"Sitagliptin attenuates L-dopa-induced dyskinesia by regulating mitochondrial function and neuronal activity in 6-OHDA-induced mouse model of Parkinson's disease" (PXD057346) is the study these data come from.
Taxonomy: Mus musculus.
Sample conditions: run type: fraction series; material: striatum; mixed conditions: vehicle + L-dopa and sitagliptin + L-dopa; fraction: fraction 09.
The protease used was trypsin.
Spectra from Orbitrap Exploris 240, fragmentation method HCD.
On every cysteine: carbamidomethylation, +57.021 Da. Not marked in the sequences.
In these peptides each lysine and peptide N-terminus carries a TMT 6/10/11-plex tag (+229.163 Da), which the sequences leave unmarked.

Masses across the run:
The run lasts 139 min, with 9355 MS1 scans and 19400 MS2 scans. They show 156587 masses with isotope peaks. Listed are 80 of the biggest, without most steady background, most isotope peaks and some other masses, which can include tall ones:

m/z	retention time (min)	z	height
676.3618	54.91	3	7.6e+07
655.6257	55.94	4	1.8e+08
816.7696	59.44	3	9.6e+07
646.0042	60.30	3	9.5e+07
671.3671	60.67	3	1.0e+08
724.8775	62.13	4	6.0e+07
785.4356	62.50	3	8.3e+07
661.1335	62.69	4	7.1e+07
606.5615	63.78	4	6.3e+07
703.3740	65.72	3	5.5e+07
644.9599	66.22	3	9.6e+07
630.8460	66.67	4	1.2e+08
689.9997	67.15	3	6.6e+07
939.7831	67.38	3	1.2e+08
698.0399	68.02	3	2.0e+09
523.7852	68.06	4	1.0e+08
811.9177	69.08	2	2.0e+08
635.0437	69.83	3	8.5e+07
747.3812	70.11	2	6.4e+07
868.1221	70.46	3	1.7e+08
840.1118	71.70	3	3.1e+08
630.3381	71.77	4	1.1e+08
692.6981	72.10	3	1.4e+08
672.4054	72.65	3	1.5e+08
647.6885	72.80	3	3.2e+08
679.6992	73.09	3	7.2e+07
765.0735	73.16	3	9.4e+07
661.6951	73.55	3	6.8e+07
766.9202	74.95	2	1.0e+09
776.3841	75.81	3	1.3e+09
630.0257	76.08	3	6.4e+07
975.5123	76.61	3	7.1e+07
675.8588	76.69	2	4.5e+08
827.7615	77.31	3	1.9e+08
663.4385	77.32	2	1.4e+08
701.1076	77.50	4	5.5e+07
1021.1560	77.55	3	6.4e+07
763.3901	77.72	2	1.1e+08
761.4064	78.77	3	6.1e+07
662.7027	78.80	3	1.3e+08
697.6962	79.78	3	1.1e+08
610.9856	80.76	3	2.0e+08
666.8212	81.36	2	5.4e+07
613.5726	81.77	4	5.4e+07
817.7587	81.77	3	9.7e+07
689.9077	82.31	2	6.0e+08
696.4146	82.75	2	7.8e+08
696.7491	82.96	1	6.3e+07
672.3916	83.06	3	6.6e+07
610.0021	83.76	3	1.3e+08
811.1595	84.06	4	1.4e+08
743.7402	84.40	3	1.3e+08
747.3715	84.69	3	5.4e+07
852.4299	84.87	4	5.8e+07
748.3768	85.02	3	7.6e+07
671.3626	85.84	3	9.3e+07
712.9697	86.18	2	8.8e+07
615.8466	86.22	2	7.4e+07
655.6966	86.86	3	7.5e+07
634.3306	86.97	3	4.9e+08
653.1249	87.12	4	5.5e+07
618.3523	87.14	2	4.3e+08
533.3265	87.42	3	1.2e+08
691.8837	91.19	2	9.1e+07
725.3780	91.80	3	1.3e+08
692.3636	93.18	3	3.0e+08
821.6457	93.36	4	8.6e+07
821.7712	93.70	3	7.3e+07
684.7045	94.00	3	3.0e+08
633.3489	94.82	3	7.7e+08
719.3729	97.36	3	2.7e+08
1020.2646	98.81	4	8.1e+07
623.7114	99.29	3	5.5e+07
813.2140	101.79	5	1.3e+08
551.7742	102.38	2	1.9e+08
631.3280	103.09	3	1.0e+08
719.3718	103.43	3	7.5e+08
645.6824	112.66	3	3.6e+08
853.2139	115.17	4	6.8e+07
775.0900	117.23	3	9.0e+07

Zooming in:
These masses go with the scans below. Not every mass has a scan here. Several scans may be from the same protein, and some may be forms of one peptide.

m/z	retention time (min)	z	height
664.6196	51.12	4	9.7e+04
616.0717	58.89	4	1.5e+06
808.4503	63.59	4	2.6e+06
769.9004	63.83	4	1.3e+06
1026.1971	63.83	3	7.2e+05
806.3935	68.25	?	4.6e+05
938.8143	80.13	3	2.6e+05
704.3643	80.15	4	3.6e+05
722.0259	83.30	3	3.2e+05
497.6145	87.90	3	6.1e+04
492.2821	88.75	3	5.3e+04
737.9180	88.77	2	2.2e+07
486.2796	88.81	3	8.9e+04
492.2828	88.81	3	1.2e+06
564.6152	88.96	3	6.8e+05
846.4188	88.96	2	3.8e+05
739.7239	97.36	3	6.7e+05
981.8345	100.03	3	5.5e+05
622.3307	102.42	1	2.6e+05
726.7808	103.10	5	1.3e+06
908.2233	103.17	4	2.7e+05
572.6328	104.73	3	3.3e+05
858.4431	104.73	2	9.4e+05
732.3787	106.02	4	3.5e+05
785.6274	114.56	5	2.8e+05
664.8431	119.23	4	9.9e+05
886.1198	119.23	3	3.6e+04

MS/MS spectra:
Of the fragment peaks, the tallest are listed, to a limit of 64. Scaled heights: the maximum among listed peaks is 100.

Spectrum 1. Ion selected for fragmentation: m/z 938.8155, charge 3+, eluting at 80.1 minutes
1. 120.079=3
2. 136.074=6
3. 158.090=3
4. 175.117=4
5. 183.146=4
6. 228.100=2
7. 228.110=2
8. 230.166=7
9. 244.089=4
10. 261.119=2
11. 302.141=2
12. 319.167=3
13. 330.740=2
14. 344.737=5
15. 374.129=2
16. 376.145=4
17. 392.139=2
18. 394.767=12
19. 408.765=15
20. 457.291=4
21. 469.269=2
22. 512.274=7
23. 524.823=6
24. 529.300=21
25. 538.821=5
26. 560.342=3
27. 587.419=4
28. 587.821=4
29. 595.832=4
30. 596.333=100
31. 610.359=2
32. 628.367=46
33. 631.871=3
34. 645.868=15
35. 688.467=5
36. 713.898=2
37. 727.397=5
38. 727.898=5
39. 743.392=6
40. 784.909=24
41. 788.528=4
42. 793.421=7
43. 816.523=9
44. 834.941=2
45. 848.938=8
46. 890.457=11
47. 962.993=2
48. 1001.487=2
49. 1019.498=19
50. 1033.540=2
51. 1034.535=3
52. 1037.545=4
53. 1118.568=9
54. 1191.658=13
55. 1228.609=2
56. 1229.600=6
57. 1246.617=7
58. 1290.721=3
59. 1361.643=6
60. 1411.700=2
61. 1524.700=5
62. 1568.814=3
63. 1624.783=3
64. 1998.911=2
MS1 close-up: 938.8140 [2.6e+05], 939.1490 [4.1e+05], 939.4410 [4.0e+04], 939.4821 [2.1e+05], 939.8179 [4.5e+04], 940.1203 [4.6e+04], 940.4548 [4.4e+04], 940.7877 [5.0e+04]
Suggested sequence: KTQPYDVYDQVEFDVPIGSR
Confidence: high, 99%
Source protein: NADH dehydrogenase [ubiquinone] iron-sulfur protein 2, mitochondrial (Ndufs2, Q91WD5)
Peak identities:
mz,ion
175.117,y1 +R
319.167,y3 +GS
529.300,y5 +PI
628.367,y6 +V
743.392,y7 +D
890.457,y8 +F
1019.498,y9 +E
1118.568,y10 +V
1246.617,y11 +Q
1361.643,y12 +D
1524.700,y13 +Y
1998.911,y17
587.419,b1 +K
688.467,b2 +T
344.737,b2(2+)
816.523,b3 +Q
408.765,b3(2+)
457.291,b4(2+) +P
538.821,b5(2+) +Y
1191.658,b6 +D
596.333,b6(2+)
1290.721,b7 +V
645.868,b7(2+)
727.397,b8(2+) +Y
1568.814,b9 +D
784.909,b9(2+)
848.938,b10(2+) +Q
962.993,b12(2+) +VE
158.090,y1-NH3
302.141,y3-NH3
512.274,y5-NH3
610.359,y6-H2O
1001.487,y9-H2O
1228.609,y11-H2O
1229.600,y11-NH3
587.821,b6-NH3(2+)
788.528,a3
244.089,DQ internal
261.119,PY internal
374.129,EFD-H2O internal
376.145,PYD internal
392.139,EFD internal
120.079,F immonium
136.074,Y immonium
230.166,intact tag
727.898,b8(2+) 13C

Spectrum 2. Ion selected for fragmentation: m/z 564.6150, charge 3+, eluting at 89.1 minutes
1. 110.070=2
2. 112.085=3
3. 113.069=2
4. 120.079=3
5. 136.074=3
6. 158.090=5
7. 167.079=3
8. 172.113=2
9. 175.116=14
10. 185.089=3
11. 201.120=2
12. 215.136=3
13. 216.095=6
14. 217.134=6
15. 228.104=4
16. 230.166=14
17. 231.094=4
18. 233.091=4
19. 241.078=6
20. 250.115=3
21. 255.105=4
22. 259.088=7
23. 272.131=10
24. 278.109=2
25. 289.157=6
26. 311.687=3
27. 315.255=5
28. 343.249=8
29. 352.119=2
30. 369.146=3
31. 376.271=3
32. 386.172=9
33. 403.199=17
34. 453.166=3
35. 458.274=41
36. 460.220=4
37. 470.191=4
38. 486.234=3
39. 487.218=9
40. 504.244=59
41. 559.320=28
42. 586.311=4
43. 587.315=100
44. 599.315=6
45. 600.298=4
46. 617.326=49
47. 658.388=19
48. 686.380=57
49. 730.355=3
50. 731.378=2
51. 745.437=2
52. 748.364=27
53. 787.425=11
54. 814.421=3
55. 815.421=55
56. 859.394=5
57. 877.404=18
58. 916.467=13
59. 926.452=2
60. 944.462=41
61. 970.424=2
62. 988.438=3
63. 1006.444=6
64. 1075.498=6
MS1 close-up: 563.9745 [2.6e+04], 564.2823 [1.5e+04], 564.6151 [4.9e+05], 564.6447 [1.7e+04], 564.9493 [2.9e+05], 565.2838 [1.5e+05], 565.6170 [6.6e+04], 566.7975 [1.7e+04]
Suggested sequence: IDEVEEMLTNNR
Confidence: high, 99%
Source protein: NADH dehydrogenase [ubiquinone] iron-sulfur protein 2, mitochondrial (Ndufs2, Q91WD5)
Peak identities:
mz,ion
175.116,y1 +R
289.157,y2 +N
403.199,y3 +N
504.244,y4 +T
617.326,y5 +L
748.364,y6 +M
877.404,y7 +E
1006.444,y8 +E
343.249,b1 +I
458.274,b2 +D
587.315,b3 +E
686.380,b4 +V
815.421,b5 +E
944.462,b6 +E
1075.498,b7 +M
158.090,y1-NH3
272.131,y2-NH3
386.172,y3-NH3
486.234,y4-H2O
487.218,y4-NH3
599.315,y5-H2O
600.298,y5-NH3
730.355,y6-H2O
859.394,y7-H2O
988.438,y8-H2O
926.452,b6-H2O
315.255,a1
559.320,a3
658.388,a4
787.425,a5
916.467,a6
215.136,LT internal
216.095,TN internal
231.094,EE-CO internal
241.078,EE-H2O internal
259.088,EE internal
112.085,R-NH3 immonium
230.166,intact tag

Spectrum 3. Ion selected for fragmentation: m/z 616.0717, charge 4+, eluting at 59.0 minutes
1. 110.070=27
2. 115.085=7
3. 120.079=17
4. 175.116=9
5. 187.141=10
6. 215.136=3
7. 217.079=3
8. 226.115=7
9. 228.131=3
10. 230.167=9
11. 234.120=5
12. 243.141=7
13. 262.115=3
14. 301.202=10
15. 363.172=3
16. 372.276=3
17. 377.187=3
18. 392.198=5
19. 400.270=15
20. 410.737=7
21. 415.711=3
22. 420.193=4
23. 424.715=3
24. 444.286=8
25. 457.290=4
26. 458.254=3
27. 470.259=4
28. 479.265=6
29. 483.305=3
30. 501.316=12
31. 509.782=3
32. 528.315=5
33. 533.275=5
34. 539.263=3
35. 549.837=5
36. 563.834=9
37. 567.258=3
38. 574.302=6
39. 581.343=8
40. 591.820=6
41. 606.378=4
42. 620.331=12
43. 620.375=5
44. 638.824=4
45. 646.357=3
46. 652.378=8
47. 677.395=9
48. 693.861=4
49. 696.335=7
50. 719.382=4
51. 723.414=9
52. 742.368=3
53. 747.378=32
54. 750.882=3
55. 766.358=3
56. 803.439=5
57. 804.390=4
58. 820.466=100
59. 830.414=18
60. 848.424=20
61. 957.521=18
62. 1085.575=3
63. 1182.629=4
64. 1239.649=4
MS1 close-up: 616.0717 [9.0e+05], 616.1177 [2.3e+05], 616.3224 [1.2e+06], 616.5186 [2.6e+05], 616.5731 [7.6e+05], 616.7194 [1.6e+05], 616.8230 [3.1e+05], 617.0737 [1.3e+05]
Suggested sequence: AVTN[+0.9840]MTLNFGPQHPAAHGVLR
Confidence: fairly high, 95%
Source protein: NADH dehydrogenase [ubiquinone] iron-sulfur protein 2, mitochondrial (Ndufs2, Q91WD5)
Peak identities:
mz,ion
175.116,y1 +R
444.286,y4 +GVL
581.343,y5 +H
652.378,y6 +A
723.414,y7 +A
820.466,y8 +P
410.737,y8(2+)
957.521,y9 +H
479.265,y9(2+)
1085.575,y10 +Q
1182.629,y11 +P
591.820,y11(2+)
1239.649,y12 +G
620.331,y12(2+)
693.861,y13(2+) +F
750.882,y14(2+) +N
301.202,b1 +A
400.270,b2 +V
501.316,b3 +T
747.378,b5 +N[+0.9840]M
848.424,b6 +T
803.439,y8-NH3
742.368,y14-NH3(2+)
483.305,b3-H2O
830.414,b6-H2O
372.276,a2
719.382,a5
187.141,TL-CO internal
215.136,TL internal
217.079,TN[+0.9840] internal
226.115,PQ internal
228.131,LN internal
234.120,NF-CO internal
262.115,NF internal
363.172,PQH internal
377.187,HPAA internal
420.193,GPQH internal
533.275,PAAHGV internal
110.070,H immonium
120.079,F immonium
230.167,intact tag

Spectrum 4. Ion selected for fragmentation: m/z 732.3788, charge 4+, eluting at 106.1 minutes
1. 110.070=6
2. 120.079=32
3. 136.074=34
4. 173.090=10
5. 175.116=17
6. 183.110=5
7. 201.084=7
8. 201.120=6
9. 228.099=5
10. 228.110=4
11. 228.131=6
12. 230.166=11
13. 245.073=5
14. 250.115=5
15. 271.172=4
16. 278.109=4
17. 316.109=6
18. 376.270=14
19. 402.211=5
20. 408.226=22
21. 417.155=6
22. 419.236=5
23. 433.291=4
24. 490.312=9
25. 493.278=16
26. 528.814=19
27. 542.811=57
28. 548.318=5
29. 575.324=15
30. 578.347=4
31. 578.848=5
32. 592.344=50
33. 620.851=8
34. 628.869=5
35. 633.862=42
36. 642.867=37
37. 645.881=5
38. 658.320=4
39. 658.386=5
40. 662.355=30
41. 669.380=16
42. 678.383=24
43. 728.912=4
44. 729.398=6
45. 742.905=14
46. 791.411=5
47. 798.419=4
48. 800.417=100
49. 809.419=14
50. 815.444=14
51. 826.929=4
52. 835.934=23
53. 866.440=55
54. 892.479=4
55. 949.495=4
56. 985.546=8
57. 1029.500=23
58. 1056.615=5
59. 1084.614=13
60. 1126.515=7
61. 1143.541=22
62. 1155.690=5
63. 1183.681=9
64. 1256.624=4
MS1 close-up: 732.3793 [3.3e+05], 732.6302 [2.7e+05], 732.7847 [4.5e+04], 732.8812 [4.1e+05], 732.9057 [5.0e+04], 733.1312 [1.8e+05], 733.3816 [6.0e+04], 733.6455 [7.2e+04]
Suggested sequence: NRTVDIGVVTAEDALNYGFSGVMLR
Confidence: high, 99%
Source protein: NADH dehydrogenase [ubiquinone] iron-sulfur protein 2, mitochondrial (Ndufs2, Q91WD5)
Peak identities:
mz,ion
175.116,y1 +R
419.236,y3 +ML
575.324,y5 +GV
662.355,y6 +S
809.419,y7 +F
866.440,y8 +G
1029.500,y9 +Y
1143.541,y10 +N
1256.624,y11 +L
815.444,b5
408.226,b5(2+)
985.546,b7 +IG
493.278,b7(2+)
1084.614,b8 +V
542.811,b8(2+)
1183.681,b9 +V
592.344,b9(2+)
642.867,b10(2+) +T
678.383,b11(2+) +A
742.905,b12(2+) +E
800.417,b13(2+) +D
835.934,b14(2+) +A
892.479,b15(2+) +L
949.495,b16(2+) +N
271.172,y2-NH3
402.211,y3-NH3
791.411,y7-H2O
1126.515,y10-NH3
798.419,b5-NH3
633.862,b10-H2O(2+)
669.380,b11-H2O(2+)
826.929,b14-H2O(2+)
1056.615,a8
1155.690,a9
173.090,TA internal
183.110,TV-H2O internal
201.084,AE internal
201.120,TV internal
228.131,LN internal
245.073,ED internal
250.115,NY-CO internal
278.109,NY internal
316.109,AED internal
417.155,TAED internal
120.079,F immonium
136.074,Y immonium
230.166,intact tag

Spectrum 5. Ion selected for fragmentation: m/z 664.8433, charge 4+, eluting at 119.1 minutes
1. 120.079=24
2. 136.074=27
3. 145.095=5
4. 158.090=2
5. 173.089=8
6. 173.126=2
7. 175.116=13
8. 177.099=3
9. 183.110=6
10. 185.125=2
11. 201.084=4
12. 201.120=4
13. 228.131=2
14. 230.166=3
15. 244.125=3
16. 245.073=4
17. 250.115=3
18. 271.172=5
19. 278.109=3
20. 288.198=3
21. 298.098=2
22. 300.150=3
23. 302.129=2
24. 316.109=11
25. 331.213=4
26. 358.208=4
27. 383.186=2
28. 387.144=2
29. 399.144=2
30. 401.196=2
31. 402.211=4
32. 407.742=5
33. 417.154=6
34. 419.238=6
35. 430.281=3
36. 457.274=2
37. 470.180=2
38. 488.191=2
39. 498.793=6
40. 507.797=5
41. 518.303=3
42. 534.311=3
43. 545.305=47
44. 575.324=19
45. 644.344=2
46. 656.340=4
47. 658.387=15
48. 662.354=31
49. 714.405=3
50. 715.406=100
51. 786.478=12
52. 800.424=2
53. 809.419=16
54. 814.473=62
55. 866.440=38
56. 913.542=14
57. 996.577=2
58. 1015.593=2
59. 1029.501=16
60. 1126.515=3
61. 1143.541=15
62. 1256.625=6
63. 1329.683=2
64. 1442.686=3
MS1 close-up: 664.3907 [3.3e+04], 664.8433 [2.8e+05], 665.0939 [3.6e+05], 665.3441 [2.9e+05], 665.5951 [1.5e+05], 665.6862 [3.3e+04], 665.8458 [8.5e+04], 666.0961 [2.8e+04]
Against scan 4, this peptide measures about 270.14 Da lighter. Recurring here: that scan's y3, y5, y6, y7, y8, y9, y10 and y11. Moved by the same mass: that scan's b5 to 545.305 (b3 here), b7 to 715.406 (b5 here), b8 to 814.473 (b6 here), b9 to 913.542 (b7 here).
Suggested sequence: TVDIGVVTAEDALNYGFSGVMLR
Confidence: high, 99%
Source protein: NADH dehydrogenase [ubiquinone] iron-sulfur protein 2, mitochondrial (Ndufs2, Q91WD5)
Peak identities:
mz,ion
175.116,y1 +R
288.198,y2 +L
419.238,y3 +M
518.303,y4 +V
575.324,y5 +G
662.354,y6 +S
809.419,y7 +F
866.440,y8 +G
1029.501,y9 +Y
1143.541,y10 +N
1256.625,y11 +L
1442.686,y13 +DA
331.213,b1 +T
430.281,b2 +V
545.305,b3 +D
658.387,b4 +I
715.406,b5 +G
814.473,b6 +V
913.542,b7 +V
1329.683,b11
158.090,y1-NH3
271.172,y2-NH3
402.211,y3-NH3
644.344,y6-H2O
1126.515,y10-NH3
996.577,b8-H2O
786.478,a6
145.095,TA-CO internal
173.089,TA internal
173.126,VT-CO internal
183.110,VT-H2O internal
185.125,AL internal
201.084,AE internal
201.120,VT internal
228.131,LN internal
244.125,SGV internal
245.073,ED internal
250.115,NY-CO internal
278.109,NY internal
298.098,AED-H2O internal
300.150,DAL internal
302.129,TAE internal
316.109,AED internal
387.144,AEDA internal
401.196,VTAE internal
417.154,TAED internal
120.079,F immonium
136.074,Y immonium
230.166,intact tag

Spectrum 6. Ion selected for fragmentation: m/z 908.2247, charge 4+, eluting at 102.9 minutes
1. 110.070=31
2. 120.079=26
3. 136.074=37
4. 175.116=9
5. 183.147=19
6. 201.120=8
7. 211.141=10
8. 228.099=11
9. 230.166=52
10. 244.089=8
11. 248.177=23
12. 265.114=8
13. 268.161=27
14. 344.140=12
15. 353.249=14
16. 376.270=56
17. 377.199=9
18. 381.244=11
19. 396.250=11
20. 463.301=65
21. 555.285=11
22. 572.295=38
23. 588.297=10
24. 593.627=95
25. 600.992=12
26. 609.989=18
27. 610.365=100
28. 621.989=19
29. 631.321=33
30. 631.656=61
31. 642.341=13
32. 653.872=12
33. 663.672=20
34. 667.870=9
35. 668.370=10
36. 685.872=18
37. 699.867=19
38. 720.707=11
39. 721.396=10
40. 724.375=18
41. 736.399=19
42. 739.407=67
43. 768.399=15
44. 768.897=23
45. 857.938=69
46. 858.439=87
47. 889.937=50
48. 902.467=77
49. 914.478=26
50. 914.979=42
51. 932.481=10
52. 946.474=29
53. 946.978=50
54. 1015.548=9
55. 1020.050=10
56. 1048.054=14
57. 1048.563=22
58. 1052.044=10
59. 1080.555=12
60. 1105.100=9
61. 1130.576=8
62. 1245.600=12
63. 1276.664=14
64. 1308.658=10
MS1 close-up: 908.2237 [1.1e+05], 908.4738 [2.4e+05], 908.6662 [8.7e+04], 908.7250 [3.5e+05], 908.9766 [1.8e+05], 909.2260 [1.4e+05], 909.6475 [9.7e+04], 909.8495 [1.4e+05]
Suggested sequence: M[+15.9949]HAAYIRPGGVHQDLPLGLLDDIYEFSK
Confidence: high, 99%
Source protein: NADH dehydrogenase [ubiquinone] iron-sulfur protein 2, mitochondrial (Ndufs2, Q91WD5)
Peak identities:
mz,ion
376.270,y1 +K
463.301,y2 +S
610.365,y3 +F
739.407,y4 +E
902.467,y5 +Y
1015.548,y6 +I
1130.576,y7 +D
1245.600,y8 +D
1048.054,y16(2+)
377.199,b1 +M[+15.9949]
699.867,b11(2+)
768.399,b12(2+) +H
555.285,b13(3+) +Q
889.937,b14(2+) +D
593.627,b14(3+)
946.474,b15(2+) +L
631.321,b15(3+)
663.672,b16(3+) +P
721.396,y4-H2O
183.147,LP-CO internal
211.141,LP internal
244.089,QD internal
268.161,PLG internal
344.140,LDD internal
381.244,LPLG internal
110.070,H immonium
120.079,F immonium
136.074,Y immonium
230.166,intact tag
631.656,b15(3+) 13C
768.897,b12(2+) 13C
946.978,b15(2+) 13C
1048.563,y16(2+) 13C

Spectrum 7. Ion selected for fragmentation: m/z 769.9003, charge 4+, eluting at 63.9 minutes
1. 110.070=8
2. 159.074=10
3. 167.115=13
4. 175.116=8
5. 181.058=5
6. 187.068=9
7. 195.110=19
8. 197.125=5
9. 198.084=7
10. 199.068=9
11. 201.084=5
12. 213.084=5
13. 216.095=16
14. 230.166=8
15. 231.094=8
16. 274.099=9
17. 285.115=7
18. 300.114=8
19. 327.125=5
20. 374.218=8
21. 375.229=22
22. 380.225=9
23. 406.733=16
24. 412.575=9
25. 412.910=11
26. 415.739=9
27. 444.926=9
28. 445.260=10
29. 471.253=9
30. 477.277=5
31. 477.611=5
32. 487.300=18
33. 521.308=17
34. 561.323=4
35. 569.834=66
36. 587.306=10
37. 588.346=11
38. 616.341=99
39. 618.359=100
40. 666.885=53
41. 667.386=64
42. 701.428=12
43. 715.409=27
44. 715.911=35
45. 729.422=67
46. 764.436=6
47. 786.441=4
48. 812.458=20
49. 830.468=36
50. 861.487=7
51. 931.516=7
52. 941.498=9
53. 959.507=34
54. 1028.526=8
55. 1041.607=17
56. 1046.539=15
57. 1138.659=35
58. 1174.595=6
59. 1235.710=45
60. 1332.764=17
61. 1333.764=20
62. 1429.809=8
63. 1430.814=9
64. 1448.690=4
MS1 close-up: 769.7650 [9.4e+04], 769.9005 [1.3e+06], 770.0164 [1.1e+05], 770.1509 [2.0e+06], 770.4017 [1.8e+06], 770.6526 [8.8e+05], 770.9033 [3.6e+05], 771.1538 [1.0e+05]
Suggested sequence: GSLEITESQSADAEPPPPPKPDLSR
Confidence: high, 99%
Source protein: Palmitoyltransferase ZDHHC5 (Zdhhc5, Q8VDZ4)
Peak identities:
mz,ion
175.116,y1 +R
375.229,y3 +LS
587.306,y5 +PD
1041.607,y7 +PK
521.308,y7(2+)
1138.659,y8 +P
569.834,y8(2+)
380.225,y8(3+)
1235.710,y9 +P
618.359,y9(2+)
412.575,y9(3+)
1332.764,y10 +P
666.885,y10(2+)
444.926,y10(3+)
1429.809,y11 +P
715.409,y11(2+)
477.277,y11(3+)
374.218,b2 +GS
487.300,b3 +L
616.341,b4 +E
729.422,b5 +I
830.468,b6 +T
959.507,b7 +E
1046.539,b8 +S
1174.595,b9 +Q
561.323,y8-NH3(2+)
812.458,b6-H2O
941.498,b7-H2O
1028.526,b8-H2O
588.346,a4
701.428,a5
931.516,a7
159.074,SA internal
167.115,PP-CO internal
187.068,AD internal
195.110,PP internal
198.084,SQ-H2O internal
201.084,AE internal
213.084,PD internal
216.095,SQ internal
231.094,TE internal
274.099,SAD internal
667.386,PKPD internal
764.436,PPKPD internal
861.487,PPPKPD internal
230.166,intact tag
412.910,y9(3+) 13C
445.260,y10(3+) 13C
477.611,y11(3+) 13C
715.911,y11(2+) 13C
1333.764,y10 13C
1430.814,y11 13C

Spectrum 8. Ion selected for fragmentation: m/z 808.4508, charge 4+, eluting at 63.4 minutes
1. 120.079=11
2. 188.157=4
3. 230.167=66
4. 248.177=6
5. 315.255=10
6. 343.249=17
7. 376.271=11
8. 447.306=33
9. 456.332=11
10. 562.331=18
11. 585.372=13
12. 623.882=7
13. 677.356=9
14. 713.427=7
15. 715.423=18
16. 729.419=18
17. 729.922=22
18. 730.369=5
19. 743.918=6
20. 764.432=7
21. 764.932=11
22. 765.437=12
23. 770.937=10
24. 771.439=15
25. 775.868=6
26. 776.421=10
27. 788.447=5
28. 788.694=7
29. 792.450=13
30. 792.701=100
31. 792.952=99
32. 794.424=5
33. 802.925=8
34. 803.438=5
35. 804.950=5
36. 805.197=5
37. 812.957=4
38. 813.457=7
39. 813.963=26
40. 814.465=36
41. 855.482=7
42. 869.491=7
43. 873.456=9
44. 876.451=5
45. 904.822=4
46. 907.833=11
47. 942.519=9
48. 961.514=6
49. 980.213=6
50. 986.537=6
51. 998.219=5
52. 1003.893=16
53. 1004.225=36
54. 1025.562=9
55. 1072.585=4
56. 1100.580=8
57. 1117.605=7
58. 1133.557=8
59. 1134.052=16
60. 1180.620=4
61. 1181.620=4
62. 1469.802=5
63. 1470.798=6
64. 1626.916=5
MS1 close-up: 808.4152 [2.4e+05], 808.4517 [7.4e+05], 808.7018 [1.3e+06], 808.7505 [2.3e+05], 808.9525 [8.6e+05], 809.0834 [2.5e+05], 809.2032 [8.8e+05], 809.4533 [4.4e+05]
Suggested sequence: IIEQCLNKM[+15.9949]PPGEIKVDDAK
Confidence: high, 99%
Source protein: NADH dehydrogenase [ubiquinone] iron-sulfur protein 2, mitochondrial (Ndufs2, Q91WD5)
Peak identities:
mz,ion
376.271,y1 +K
447.306,y2 +A
562.331,y3 +D
677.356,y4 +D
776.421,y5 +V
623.882,y7(2+) +IK
765.437,y10(2+) +PGE
1626.916,y11 +P
813.963,y11(2+)
343.249,b1 +I
456.332,b2 +I
585.372,b3 +E
713.427,b4 +Q
873.456,b5 +C
986.537,b6 +L
1100.580,b7 +N
729.419,b8(2+) +K
794.424,b9-NH3(2+)
315.255,a1
1072.585,a7
792.450,parent-CH4SO(4+)
230.167,intact tag
729.922,b8(2+) 13C
814.465,y11(2+) 13C

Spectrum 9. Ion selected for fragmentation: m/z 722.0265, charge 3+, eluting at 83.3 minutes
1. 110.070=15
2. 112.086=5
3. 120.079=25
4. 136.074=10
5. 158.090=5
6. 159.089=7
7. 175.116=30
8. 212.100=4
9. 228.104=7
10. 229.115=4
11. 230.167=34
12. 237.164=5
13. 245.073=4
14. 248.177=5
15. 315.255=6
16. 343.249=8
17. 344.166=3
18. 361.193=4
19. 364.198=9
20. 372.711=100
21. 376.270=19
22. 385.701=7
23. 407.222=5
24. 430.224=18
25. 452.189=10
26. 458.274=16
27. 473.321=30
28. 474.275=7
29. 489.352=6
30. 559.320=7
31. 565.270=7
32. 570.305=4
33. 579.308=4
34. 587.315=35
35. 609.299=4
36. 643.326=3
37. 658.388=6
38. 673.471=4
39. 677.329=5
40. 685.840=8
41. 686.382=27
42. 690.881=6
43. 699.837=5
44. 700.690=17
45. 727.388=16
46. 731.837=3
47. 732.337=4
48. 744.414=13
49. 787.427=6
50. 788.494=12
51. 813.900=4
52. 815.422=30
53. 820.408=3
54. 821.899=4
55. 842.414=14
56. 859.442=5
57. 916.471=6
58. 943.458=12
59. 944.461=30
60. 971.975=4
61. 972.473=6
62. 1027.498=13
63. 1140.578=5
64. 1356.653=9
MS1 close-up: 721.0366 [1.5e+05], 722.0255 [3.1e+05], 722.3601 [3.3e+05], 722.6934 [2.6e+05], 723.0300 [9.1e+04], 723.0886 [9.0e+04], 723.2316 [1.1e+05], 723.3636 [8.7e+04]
Relative to scan 2, the neutral mass is about 472.23 Da heavier. Recurring here: scan 2's b1, b2, b3, b4, b5, b6 and y1.
Suggested sequence: IDEVEEM[+15.9949]LTN[+0.9840]NRIWR
Confidence: fairly high, 90%
Source protein: NADH dehydrogenase [ubiquinone] iron-sulfur protein 2, mitochondrial (Ndufs2, Q91WD5)
Peak identities:
mz,ion
175.116,y1 +R
361.193,y2 +W
474.275,y3 +I
744.414,y5 +NR
372.711,y5(2+)
859.442,y6 +N[+0.9840]
430.224,y6(2+)
343.249,b1 +I
458.274,b2 +D
587.315,b3 +E
686.382,b4 +V
815.422,b5 +E
944.461,b6 +E
158.090,y1-NH3
344.166,y2-NH3
727.388,y5-NH3
364.198,y5-NH3(2+)
842.414,y6-NH3
943.458,y7-NH3
1027.498,b7-CH4SO
1140.578,b8-CH4SO
1356.653,b10-CH4SO
315.255,a1
559.320,a3
658.388,a4
787.427,a5
916.471,a6
700.690,parent-CH4SO(3+)
229.115,EV internal
245.073,DE internal
570.305,NRIW internal
112.086,R-NH3 immonium
159.089,W immonium
230.167,intact tag

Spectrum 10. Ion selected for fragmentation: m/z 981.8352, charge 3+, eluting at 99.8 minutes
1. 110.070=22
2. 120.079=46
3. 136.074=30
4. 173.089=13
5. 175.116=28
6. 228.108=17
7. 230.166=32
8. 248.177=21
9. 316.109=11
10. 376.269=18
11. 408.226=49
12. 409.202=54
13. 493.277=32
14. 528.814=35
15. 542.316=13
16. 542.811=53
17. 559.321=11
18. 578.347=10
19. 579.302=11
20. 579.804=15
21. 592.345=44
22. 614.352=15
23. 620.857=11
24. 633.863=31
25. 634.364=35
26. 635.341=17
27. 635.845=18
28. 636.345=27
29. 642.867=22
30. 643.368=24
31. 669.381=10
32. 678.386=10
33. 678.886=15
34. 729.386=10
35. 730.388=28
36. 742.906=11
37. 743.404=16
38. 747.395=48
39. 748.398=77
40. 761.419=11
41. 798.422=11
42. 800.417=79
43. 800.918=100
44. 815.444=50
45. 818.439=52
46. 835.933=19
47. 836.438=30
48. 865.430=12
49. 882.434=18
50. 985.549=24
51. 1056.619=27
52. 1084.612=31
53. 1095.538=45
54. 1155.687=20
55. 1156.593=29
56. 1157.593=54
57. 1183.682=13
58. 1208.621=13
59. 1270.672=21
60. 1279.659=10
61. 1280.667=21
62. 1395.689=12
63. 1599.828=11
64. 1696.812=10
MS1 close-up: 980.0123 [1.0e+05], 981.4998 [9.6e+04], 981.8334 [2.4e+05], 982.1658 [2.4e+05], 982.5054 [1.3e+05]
Suggested sequence: NRTVDIGVVTAEDALNYGFSGVM[+15.9949]LR via the M+1 peak
Confidence: fairly high, 90%
Source protein: NADH dehydrogenase [ubiquinone] iron-sulfur protein 2, mitochondrial (Ndufs2, Q91WD5)
Peak identities:
mz,ion
175.116,y1 +R
882.434,y8
815.444,b5
408.226,b5(2+)
985.549,b7 +IG
493.277,b7(2+)
1084.612,b8 +V
542.811,b8(2+)
1183.682,b9 +V
592.345,b9(2+)
642.867,b10(2+) +T
678.386,b11(2+) +A
742.906,b12(2+) +E
1599.828,b13 +D
800.417,b13(2+)
835.933,b14(2+) +A
614.352,y6-CH4SO
761.419,y7-CH4SO
818.439,y8-CH4SO
1095.538,y10-CH4SO
1208.621,y11-CH4SO
1279.659,y12-CH4SO
798.422,b5-NH3
633.863,b10-H2O(2+)
669.381,b11-H2O(2+)
1056.619,a8
1155.687,a9
316.109,AED internal
120.079,F immonium
136.074,Y immonium
230.166,intact tag
634.364,b10-H2O(2+) 13C
643.368,b10(2+) 13C
678.886,b11(2+) 13C
743.404,b12(2+) 13C
800.918,b13(2+) 13C
836.438,b14(2+) 13C
1280.667,y12-CH4SO 13C

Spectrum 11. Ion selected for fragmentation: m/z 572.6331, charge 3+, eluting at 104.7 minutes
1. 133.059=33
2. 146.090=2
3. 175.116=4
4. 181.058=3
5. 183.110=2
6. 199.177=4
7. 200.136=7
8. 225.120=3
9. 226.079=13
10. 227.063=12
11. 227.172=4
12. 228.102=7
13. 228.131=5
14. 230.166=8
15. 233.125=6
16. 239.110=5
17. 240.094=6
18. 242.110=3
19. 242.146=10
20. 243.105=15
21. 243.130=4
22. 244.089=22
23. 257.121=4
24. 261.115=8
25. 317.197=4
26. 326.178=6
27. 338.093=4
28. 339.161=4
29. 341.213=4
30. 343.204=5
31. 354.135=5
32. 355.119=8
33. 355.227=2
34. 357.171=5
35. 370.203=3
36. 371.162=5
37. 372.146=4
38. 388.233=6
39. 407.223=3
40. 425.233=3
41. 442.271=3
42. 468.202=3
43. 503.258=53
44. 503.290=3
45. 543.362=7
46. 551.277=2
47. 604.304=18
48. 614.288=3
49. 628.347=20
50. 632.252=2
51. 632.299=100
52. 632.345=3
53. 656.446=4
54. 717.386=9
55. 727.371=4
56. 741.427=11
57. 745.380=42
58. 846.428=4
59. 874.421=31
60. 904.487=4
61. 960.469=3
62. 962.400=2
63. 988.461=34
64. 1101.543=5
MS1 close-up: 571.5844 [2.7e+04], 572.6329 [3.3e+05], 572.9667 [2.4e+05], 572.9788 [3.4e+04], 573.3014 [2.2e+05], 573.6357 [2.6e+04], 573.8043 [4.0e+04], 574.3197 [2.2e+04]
Suggested sequence: SADELENLILQQN
Confidence: high, 99%
Source protein: Nucleolar protein 4-like (Nol4l, Q6DIB4) (or a close relative)
Peak identities:
mz,ion
133.059,y1 +N
261.115,y2 +Q
317.197,b1 +S
388.233,b2 +A
503.258,b3 +D
632.299,b4 +E
745.380,b5 +L
874.421,b6 +E
988.461,b7 +N
1101.543,b8 +L
243.105,y2-H2O
244.089,y2-NH3
371.162,y3-H2O
372.146,y3-NH3
614.288,b4-H2O
727.371,b5-H2O
604.304,a4
717.386,a5
846.428,a6
960.469,a7
199.177,LI-CO internal
200.136,NL-CO internal
225.120,EL-H2O internal
227.172,LI internal
228.131,NL internal
242.146,LQ internal
243.130,EL internal
257.121,QQ internal
339.161,LEN-H2O internal
341.213,NLI internal
355.227,ILQ internal
357.171,LEN internal
370.203,LQQ internal
230.166,intact tag

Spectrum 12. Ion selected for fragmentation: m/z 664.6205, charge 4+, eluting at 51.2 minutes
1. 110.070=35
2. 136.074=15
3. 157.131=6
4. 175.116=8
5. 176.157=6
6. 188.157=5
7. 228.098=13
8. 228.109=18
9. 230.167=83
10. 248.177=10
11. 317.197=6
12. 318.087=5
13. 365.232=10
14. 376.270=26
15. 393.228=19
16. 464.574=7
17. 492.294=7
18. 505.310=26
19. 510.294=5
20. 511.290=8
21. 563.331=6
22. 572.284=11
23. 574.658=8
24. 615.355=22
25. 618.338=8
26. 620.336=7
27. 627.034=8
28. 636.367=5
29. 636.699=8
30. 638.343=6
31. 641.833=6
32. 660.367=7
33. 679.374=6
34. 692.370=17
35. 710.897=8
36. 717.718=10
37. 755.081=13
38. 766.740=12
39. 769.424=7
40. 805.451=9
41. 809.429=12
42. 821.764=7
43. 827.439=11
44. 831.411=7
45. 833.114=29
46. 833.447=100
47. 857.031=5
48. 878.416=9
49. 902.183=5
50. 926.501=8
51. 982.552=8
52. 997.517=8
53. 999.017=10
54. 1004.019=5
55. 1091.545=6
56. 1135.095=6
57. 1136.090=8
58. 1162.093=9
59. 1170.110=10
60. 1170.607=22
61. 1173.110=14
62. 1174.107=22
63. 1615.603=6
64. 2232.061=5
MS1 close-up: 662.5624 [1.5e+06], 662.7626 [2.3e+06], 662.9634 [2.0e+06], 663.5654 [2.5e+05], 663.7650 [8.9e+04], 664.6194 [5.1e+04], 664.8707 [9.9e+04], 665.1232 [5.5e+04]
Suggested sequence: YVAEIEKEKEEN[+0.9840]EK
Confidence: high, 99%
Source protein: Proteasome subunit alpha type-7 (Psma7, Q9Z2U0)
Peak identities:
mz,ion
376.270,y1 +K
505.310,y2 +E
620.336,y3 +N[+0.9840]
878.416,y5 +EE
618.338,y6(2+) +K
574.658,y8(3+) +KE
982.552,y10(2+) +IE
755.081,y13(3+) +VAE
393.228,b1 +Y
492.294,b2 +V
563.331,b3 +A
692.370,b4 +E
805.451,b5 +I
710.897,b8(2+) +EKE
636.367,b10(3+) +KE
679.374,b11(3+) +E
717.718,b12(3+) +N[+0.9840]
365.232,a1
660.367,parent-NH3(4+)
136.074,Y immonium
230.167,intact tag
636.699,b10(3+) 13C

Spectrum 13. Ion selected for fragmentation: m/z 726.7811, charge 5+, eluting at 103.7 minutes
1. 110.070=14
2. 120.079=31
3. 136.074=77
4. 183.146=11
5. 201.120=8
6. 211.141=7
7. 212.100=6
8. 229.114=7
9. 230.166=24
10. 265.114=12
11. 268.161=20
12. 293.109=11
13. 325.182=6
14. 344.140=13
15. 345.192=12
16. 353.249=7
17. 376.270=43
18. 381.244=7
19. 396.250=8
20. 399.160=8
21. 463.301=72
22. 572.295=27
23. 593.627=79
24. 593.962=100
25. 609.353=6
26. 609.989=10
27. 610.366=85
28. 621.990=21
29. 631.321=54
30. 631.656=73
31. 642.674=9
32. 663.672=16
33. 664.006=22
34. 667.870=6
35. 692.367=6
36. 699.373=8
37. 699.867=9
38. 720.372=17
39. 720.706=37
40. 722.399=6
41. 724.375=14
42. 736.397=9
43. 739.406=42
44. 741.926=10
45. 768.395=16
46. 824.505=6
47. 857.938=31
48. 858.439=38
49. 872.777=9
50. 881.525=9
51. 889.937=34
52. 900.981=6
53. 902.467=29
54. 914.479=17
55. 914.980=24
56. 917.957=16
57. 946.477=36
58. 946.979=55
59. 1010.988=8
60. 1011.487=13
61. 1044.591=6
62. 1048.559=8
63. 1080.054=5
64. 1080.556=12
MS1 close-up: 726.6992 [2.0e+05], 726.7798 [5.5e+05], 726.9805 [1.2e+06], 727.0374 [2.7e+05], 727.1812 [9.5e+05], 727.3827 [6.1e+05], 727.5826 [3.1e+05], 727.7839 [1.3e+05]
The same neutral mass as scan 6, at another charge. The peaks in common include scan 6's b15(2+), b15(3+), b16(3+), y1, y2, y3, y4 and y5.
Suggested sequence: M[+15.9949]HAAYIRPGGVHQDLPLGLLDDIYEFSK
Confidence: fairly high, 90%
Source protein: NADH dehydrogenase [ubiquinone] iron-sulfur protein 2, mitochondrial (Ndufs2, Q91WD5)
Peak identities:
mz,ion
376.270,y1 +K
463.301,y2 +S
610.366,y3 +F
739.406,y4 +E
902.467,y5 +Y
699.867,b11(2+)
768.395,b12(2+) +H
889.937,b14(2+) +QD
593.627,b14(3+)
946.477,b15(2+) +L
631.321,b15(3+)
663.672,b16(3+) +P
1080.054,b18(2+) +LG
720.372,b18(3+)
183.146,LP-CO internal
201.120,DL-CO internal
211.141,LP internal
212.100,PGG internal
229.114,DL internal
265.114,YE-CO internal
268.161,PLG internal
293.109,YE internal
344.140,LDD internal
381.244,LPLG internal
609.353,PLGLLD internal
110.070,H immonium
120.079,F immonium
136.074,Y immonium
230.166,intact tag
593.962,b14(3+) 13C
631.656,b15(3+) 13C
664.006,b16(3+) 13C
720.706,b18(3+) 13C
946.979,b15(2+) 13C
1080.556,b18(2+) 13C

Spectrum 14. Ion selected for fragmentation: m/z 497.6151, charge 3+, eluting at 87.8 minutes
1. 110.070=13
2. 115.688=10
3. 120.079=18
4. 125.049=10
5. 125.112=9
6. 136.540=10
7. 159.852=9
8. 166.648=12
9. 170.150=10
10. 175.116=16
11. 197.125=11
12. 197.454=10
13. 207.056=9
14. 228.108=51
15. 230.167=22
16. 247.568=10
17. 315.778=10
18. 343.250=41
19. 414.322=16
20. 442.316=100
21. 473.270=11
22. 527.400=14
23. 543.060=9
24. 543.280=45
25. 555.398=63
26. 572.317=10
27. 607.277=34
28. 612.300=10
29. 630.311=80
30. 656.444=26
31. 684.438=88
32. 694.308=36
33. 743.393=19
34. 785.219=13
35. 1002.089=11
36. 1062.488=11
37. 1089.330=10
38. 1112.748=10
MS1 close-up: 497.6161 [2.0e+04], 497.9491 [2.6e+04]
Suggested sequence: LVLELSGEM[+15.9949]VR
Confidence: high, 99%
Source protein: NADH dehydrogenase [ubiquinone] iron-sulfur protein 2, mitochondrial (Ndufs2, Q91WD5)
Peak identities:
mz,ion
175.116,y1 +R
607.277,y5
694.308,y6 +S
343.250,b1 +L
442.316,b2 +V
555.398,b3 +L
684.438,b4 +E
543.280,y5-CH4SO
630.311,y6-CH4SO
743.393,y7-CH4SO
414.322,a2
527.400,a3
656.444,a4
230.167,intact tag

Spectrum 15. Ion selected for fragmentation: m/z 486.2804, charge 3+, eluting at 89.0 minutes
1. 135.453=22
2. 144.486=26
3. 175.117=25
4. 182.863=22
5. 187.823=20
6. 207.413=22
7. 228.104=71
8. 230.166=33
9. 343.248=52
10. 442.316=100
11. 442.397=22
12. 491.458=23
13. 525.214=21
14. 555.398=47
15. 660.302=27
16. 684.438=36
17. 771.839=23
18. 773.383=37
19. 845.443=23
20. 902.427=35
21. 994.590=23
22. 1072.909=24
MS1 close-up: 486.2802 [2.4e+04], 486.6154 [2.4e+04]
Relative to scan 14, this peptide measures about 34.00 Da lighter. The peaks in common include that scan's b1, b2, b3, b4 and y1. Shifted by that mass: that scan's y6 to 660.302.
Suggested sequence: LVLELS[-18.0106]GEMVR
Confidence: medium, 65%
Other candidates: LVLELSGE[-18.0106]MVR, very low, 20%
Source protein: NADH dehydrogenase [ubiquinone] iron-sulfur protein 2, mitochondrial (Ndufs2, Q91WD5)
Peak identities for the leading candidate:
mz,ion
175.117,y1 +R
660.302,y6
773.383,y7 +L
902.427,y8 +E
343.248,b1 +L
442.316,b2 +V
555.398,b3 +L
684.438,b4 +E
230.166,intact tag

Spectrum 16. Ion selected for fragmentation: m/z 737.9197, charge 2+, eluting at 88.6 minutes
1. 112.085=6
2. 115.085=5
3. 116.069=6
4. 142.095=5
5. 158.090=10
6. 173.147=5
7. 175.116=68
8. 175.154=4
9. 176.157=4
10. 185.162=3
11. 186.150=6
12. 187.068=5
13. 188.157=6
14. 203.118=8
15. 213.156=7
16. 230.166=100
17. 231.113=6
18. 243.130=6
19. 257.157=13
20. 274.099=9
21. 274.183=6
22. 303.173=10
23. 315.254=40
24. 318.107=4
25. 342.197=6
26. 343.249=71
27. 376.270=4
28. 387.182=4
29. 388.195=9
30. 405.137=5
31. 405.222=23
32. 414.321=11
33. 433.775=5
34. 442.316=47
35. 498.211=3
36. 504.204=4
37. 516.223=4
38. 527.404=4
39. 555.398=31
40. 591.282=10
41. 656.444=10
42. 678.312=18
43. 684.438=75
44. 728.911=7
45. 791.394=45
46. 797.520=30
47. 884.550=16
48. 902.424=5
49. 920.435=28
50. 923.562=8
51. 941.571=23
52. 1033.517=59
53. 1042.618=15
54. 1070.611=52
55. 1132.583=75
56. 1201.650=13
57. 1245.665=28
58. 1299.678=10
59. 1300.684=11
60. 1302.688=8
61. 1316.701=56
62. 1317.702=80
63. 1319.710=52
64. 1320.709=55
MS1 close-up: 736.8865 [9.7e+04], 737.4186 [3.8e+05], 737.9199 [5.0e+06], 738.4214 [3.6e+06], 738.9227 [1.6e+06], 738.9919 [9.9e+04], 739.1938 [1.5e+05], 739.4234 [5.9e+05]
Relative to scan 14, the neutral mass is about 16.00 Da lighter. Shared peaks include that scan's b1, b2, b3, b4 and y1. Moved by the same mass: scan 14's y5 to 591.282, y6 to 678.312.
Suggested sequence: LVLELSGEMVR
Confidence: high, 99%
Source protein: NADH dehydrogenase [ubiquinone] iron-sulfur protein 2, mitochondrial (Ndufs2, Q91WD5)
Peak identities:
mz,ion
175.116,y1 +R
274.183,y2 +V
405.222,y3 +M
591.282,y5 +GE
678.312,y6 +S
791.394,y7 +L
920.435,y8 +E
1033.517,y9 +L
1132.583,y10 +V
343.249,b1 +L
442.316,b2 +V
555.398,b3 +L
684.438,b4 +E
797.520,b5 +L
884.550,b6 +S
941.571,b7 +G
1070.611,b8 +E
1201.650,b9 +M
158.090,y1-NH3
257.157,y2-NH3
388.195,y3-NH3
902.424,y8-H2O
923.562,b7-H2O
315.254,a1
414.321,a2
527.404,a3
656.444,a4
1042.618,a8
728.911,parent-H2O(2+)
185.162,VL-CO internal
187.068,GE internal
203.118,MV-CO internal
213.156,VL internal
231.113,MV internal
243.130,LE internal
274.099,SGE internal
318.107,GEM internal
342.197,VLE internal
387.182,ELSG internal
405.137,SGEM internal
112.085,R-NH3 immonium
230.166,intact tag

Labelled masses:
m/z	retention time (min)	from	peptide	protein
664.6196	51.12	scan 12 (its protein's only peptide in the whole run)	YVAEIEKEKEEN[+0.9840]EK	Psma7 (rests on one peptide)
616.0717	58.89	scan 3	AVTN[+0.9840]MTLNFGPQHPAAHGVLR	Ndufs2
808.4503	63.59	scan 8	IIEQCLNKM[+15.9949]PPGEIKVDDAK	Ndufs2
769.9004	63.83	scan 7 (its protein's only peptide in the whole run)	GSLEITESQSADAEPPPPPKPDLSR	Zdhhc5 (rests on one peptide)
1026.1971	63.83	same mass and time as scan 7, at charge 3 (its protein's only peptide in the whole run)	GSLEITESQSADAEPPPPPKPDLSR	Zdhhc5 (rests on one peptide)
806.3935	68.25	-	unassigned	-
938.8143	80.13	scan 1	KTQPYDVYDQVEFDVPIGSR	Ndufs2
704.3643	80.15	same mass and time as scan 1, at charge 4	KTQPYDVYDQVEFDVPIGSR	Ndufs2
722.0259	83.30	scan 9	IDEVEEM[+15.9949]LTN[+0.9840]NRIWR	Ndufs2
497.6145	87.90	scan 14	LVLELSGEM[+15.9949]VR	Ndufs2
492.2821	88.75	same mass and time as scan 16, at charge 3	LVLELSGEMVR	Ndufs2
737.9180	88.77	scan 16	LVLELSGEMVR	Ndufs2
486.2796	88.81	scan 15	LVLELS[-18.0106]GEMVR (site uncertain)	Ndufs2
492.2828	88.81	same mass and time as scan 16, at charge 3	LVLELSGEMVR	Ndufs2
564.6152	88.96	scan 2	IDEVEEMLTNNR	Ndufs2
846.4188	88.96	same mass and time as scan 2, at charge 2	IDEVEEMLTNNR	Ndufs2
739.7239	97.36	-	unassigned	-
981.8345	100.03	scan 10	NRTVDIGVVTAEDALNYGFSGVM[+15.9949]LR via the M+1 peak	Ndufs2
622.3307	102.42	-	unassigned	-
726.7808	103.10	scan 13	M[+15.9949]HAAYIRPGGVHQDLPLGLLDDIYEFSK	Ndufs2
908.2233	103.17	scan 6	M[+15.9949]HAAYIRPGGVHQDLPLGLLDDIYEFSK	Ndufs2
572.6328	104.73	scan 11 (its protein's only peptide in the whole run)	SADELENLILQQN	Nol4l (or a close relative) (rests on one peptide)
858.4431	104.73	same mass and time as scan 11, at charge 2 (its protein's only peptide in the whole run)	SADELENLILQQN	Nol4l (or a close relative) (rests on one peptide)
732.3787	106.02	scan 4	NRTVDIGVVTAEDALNYGFSGVMLR	Ndufs2
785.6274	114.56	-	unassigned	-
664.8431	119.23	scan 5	TVDIGVVTAEDALNYGFSGVMLR	Ndufs2
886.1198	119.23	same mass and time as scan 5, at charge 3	TVDIGVVTAEDALNYGFSGVMLR	Ndufs2

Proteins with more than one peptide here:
- Scans 1, 2, 3, 4, 5, 6, 8, 9, 10, 13, 14, 15 and 16: 9 peptides of NADH dehydrogenase [ubiquinone] iron-sulfur protein 2, mitochondrial (Ndufs2, Q91WD5). These scans cover residues 76-107, 222-249, 255-294, 304-323 and 343-362 of its 463 residues.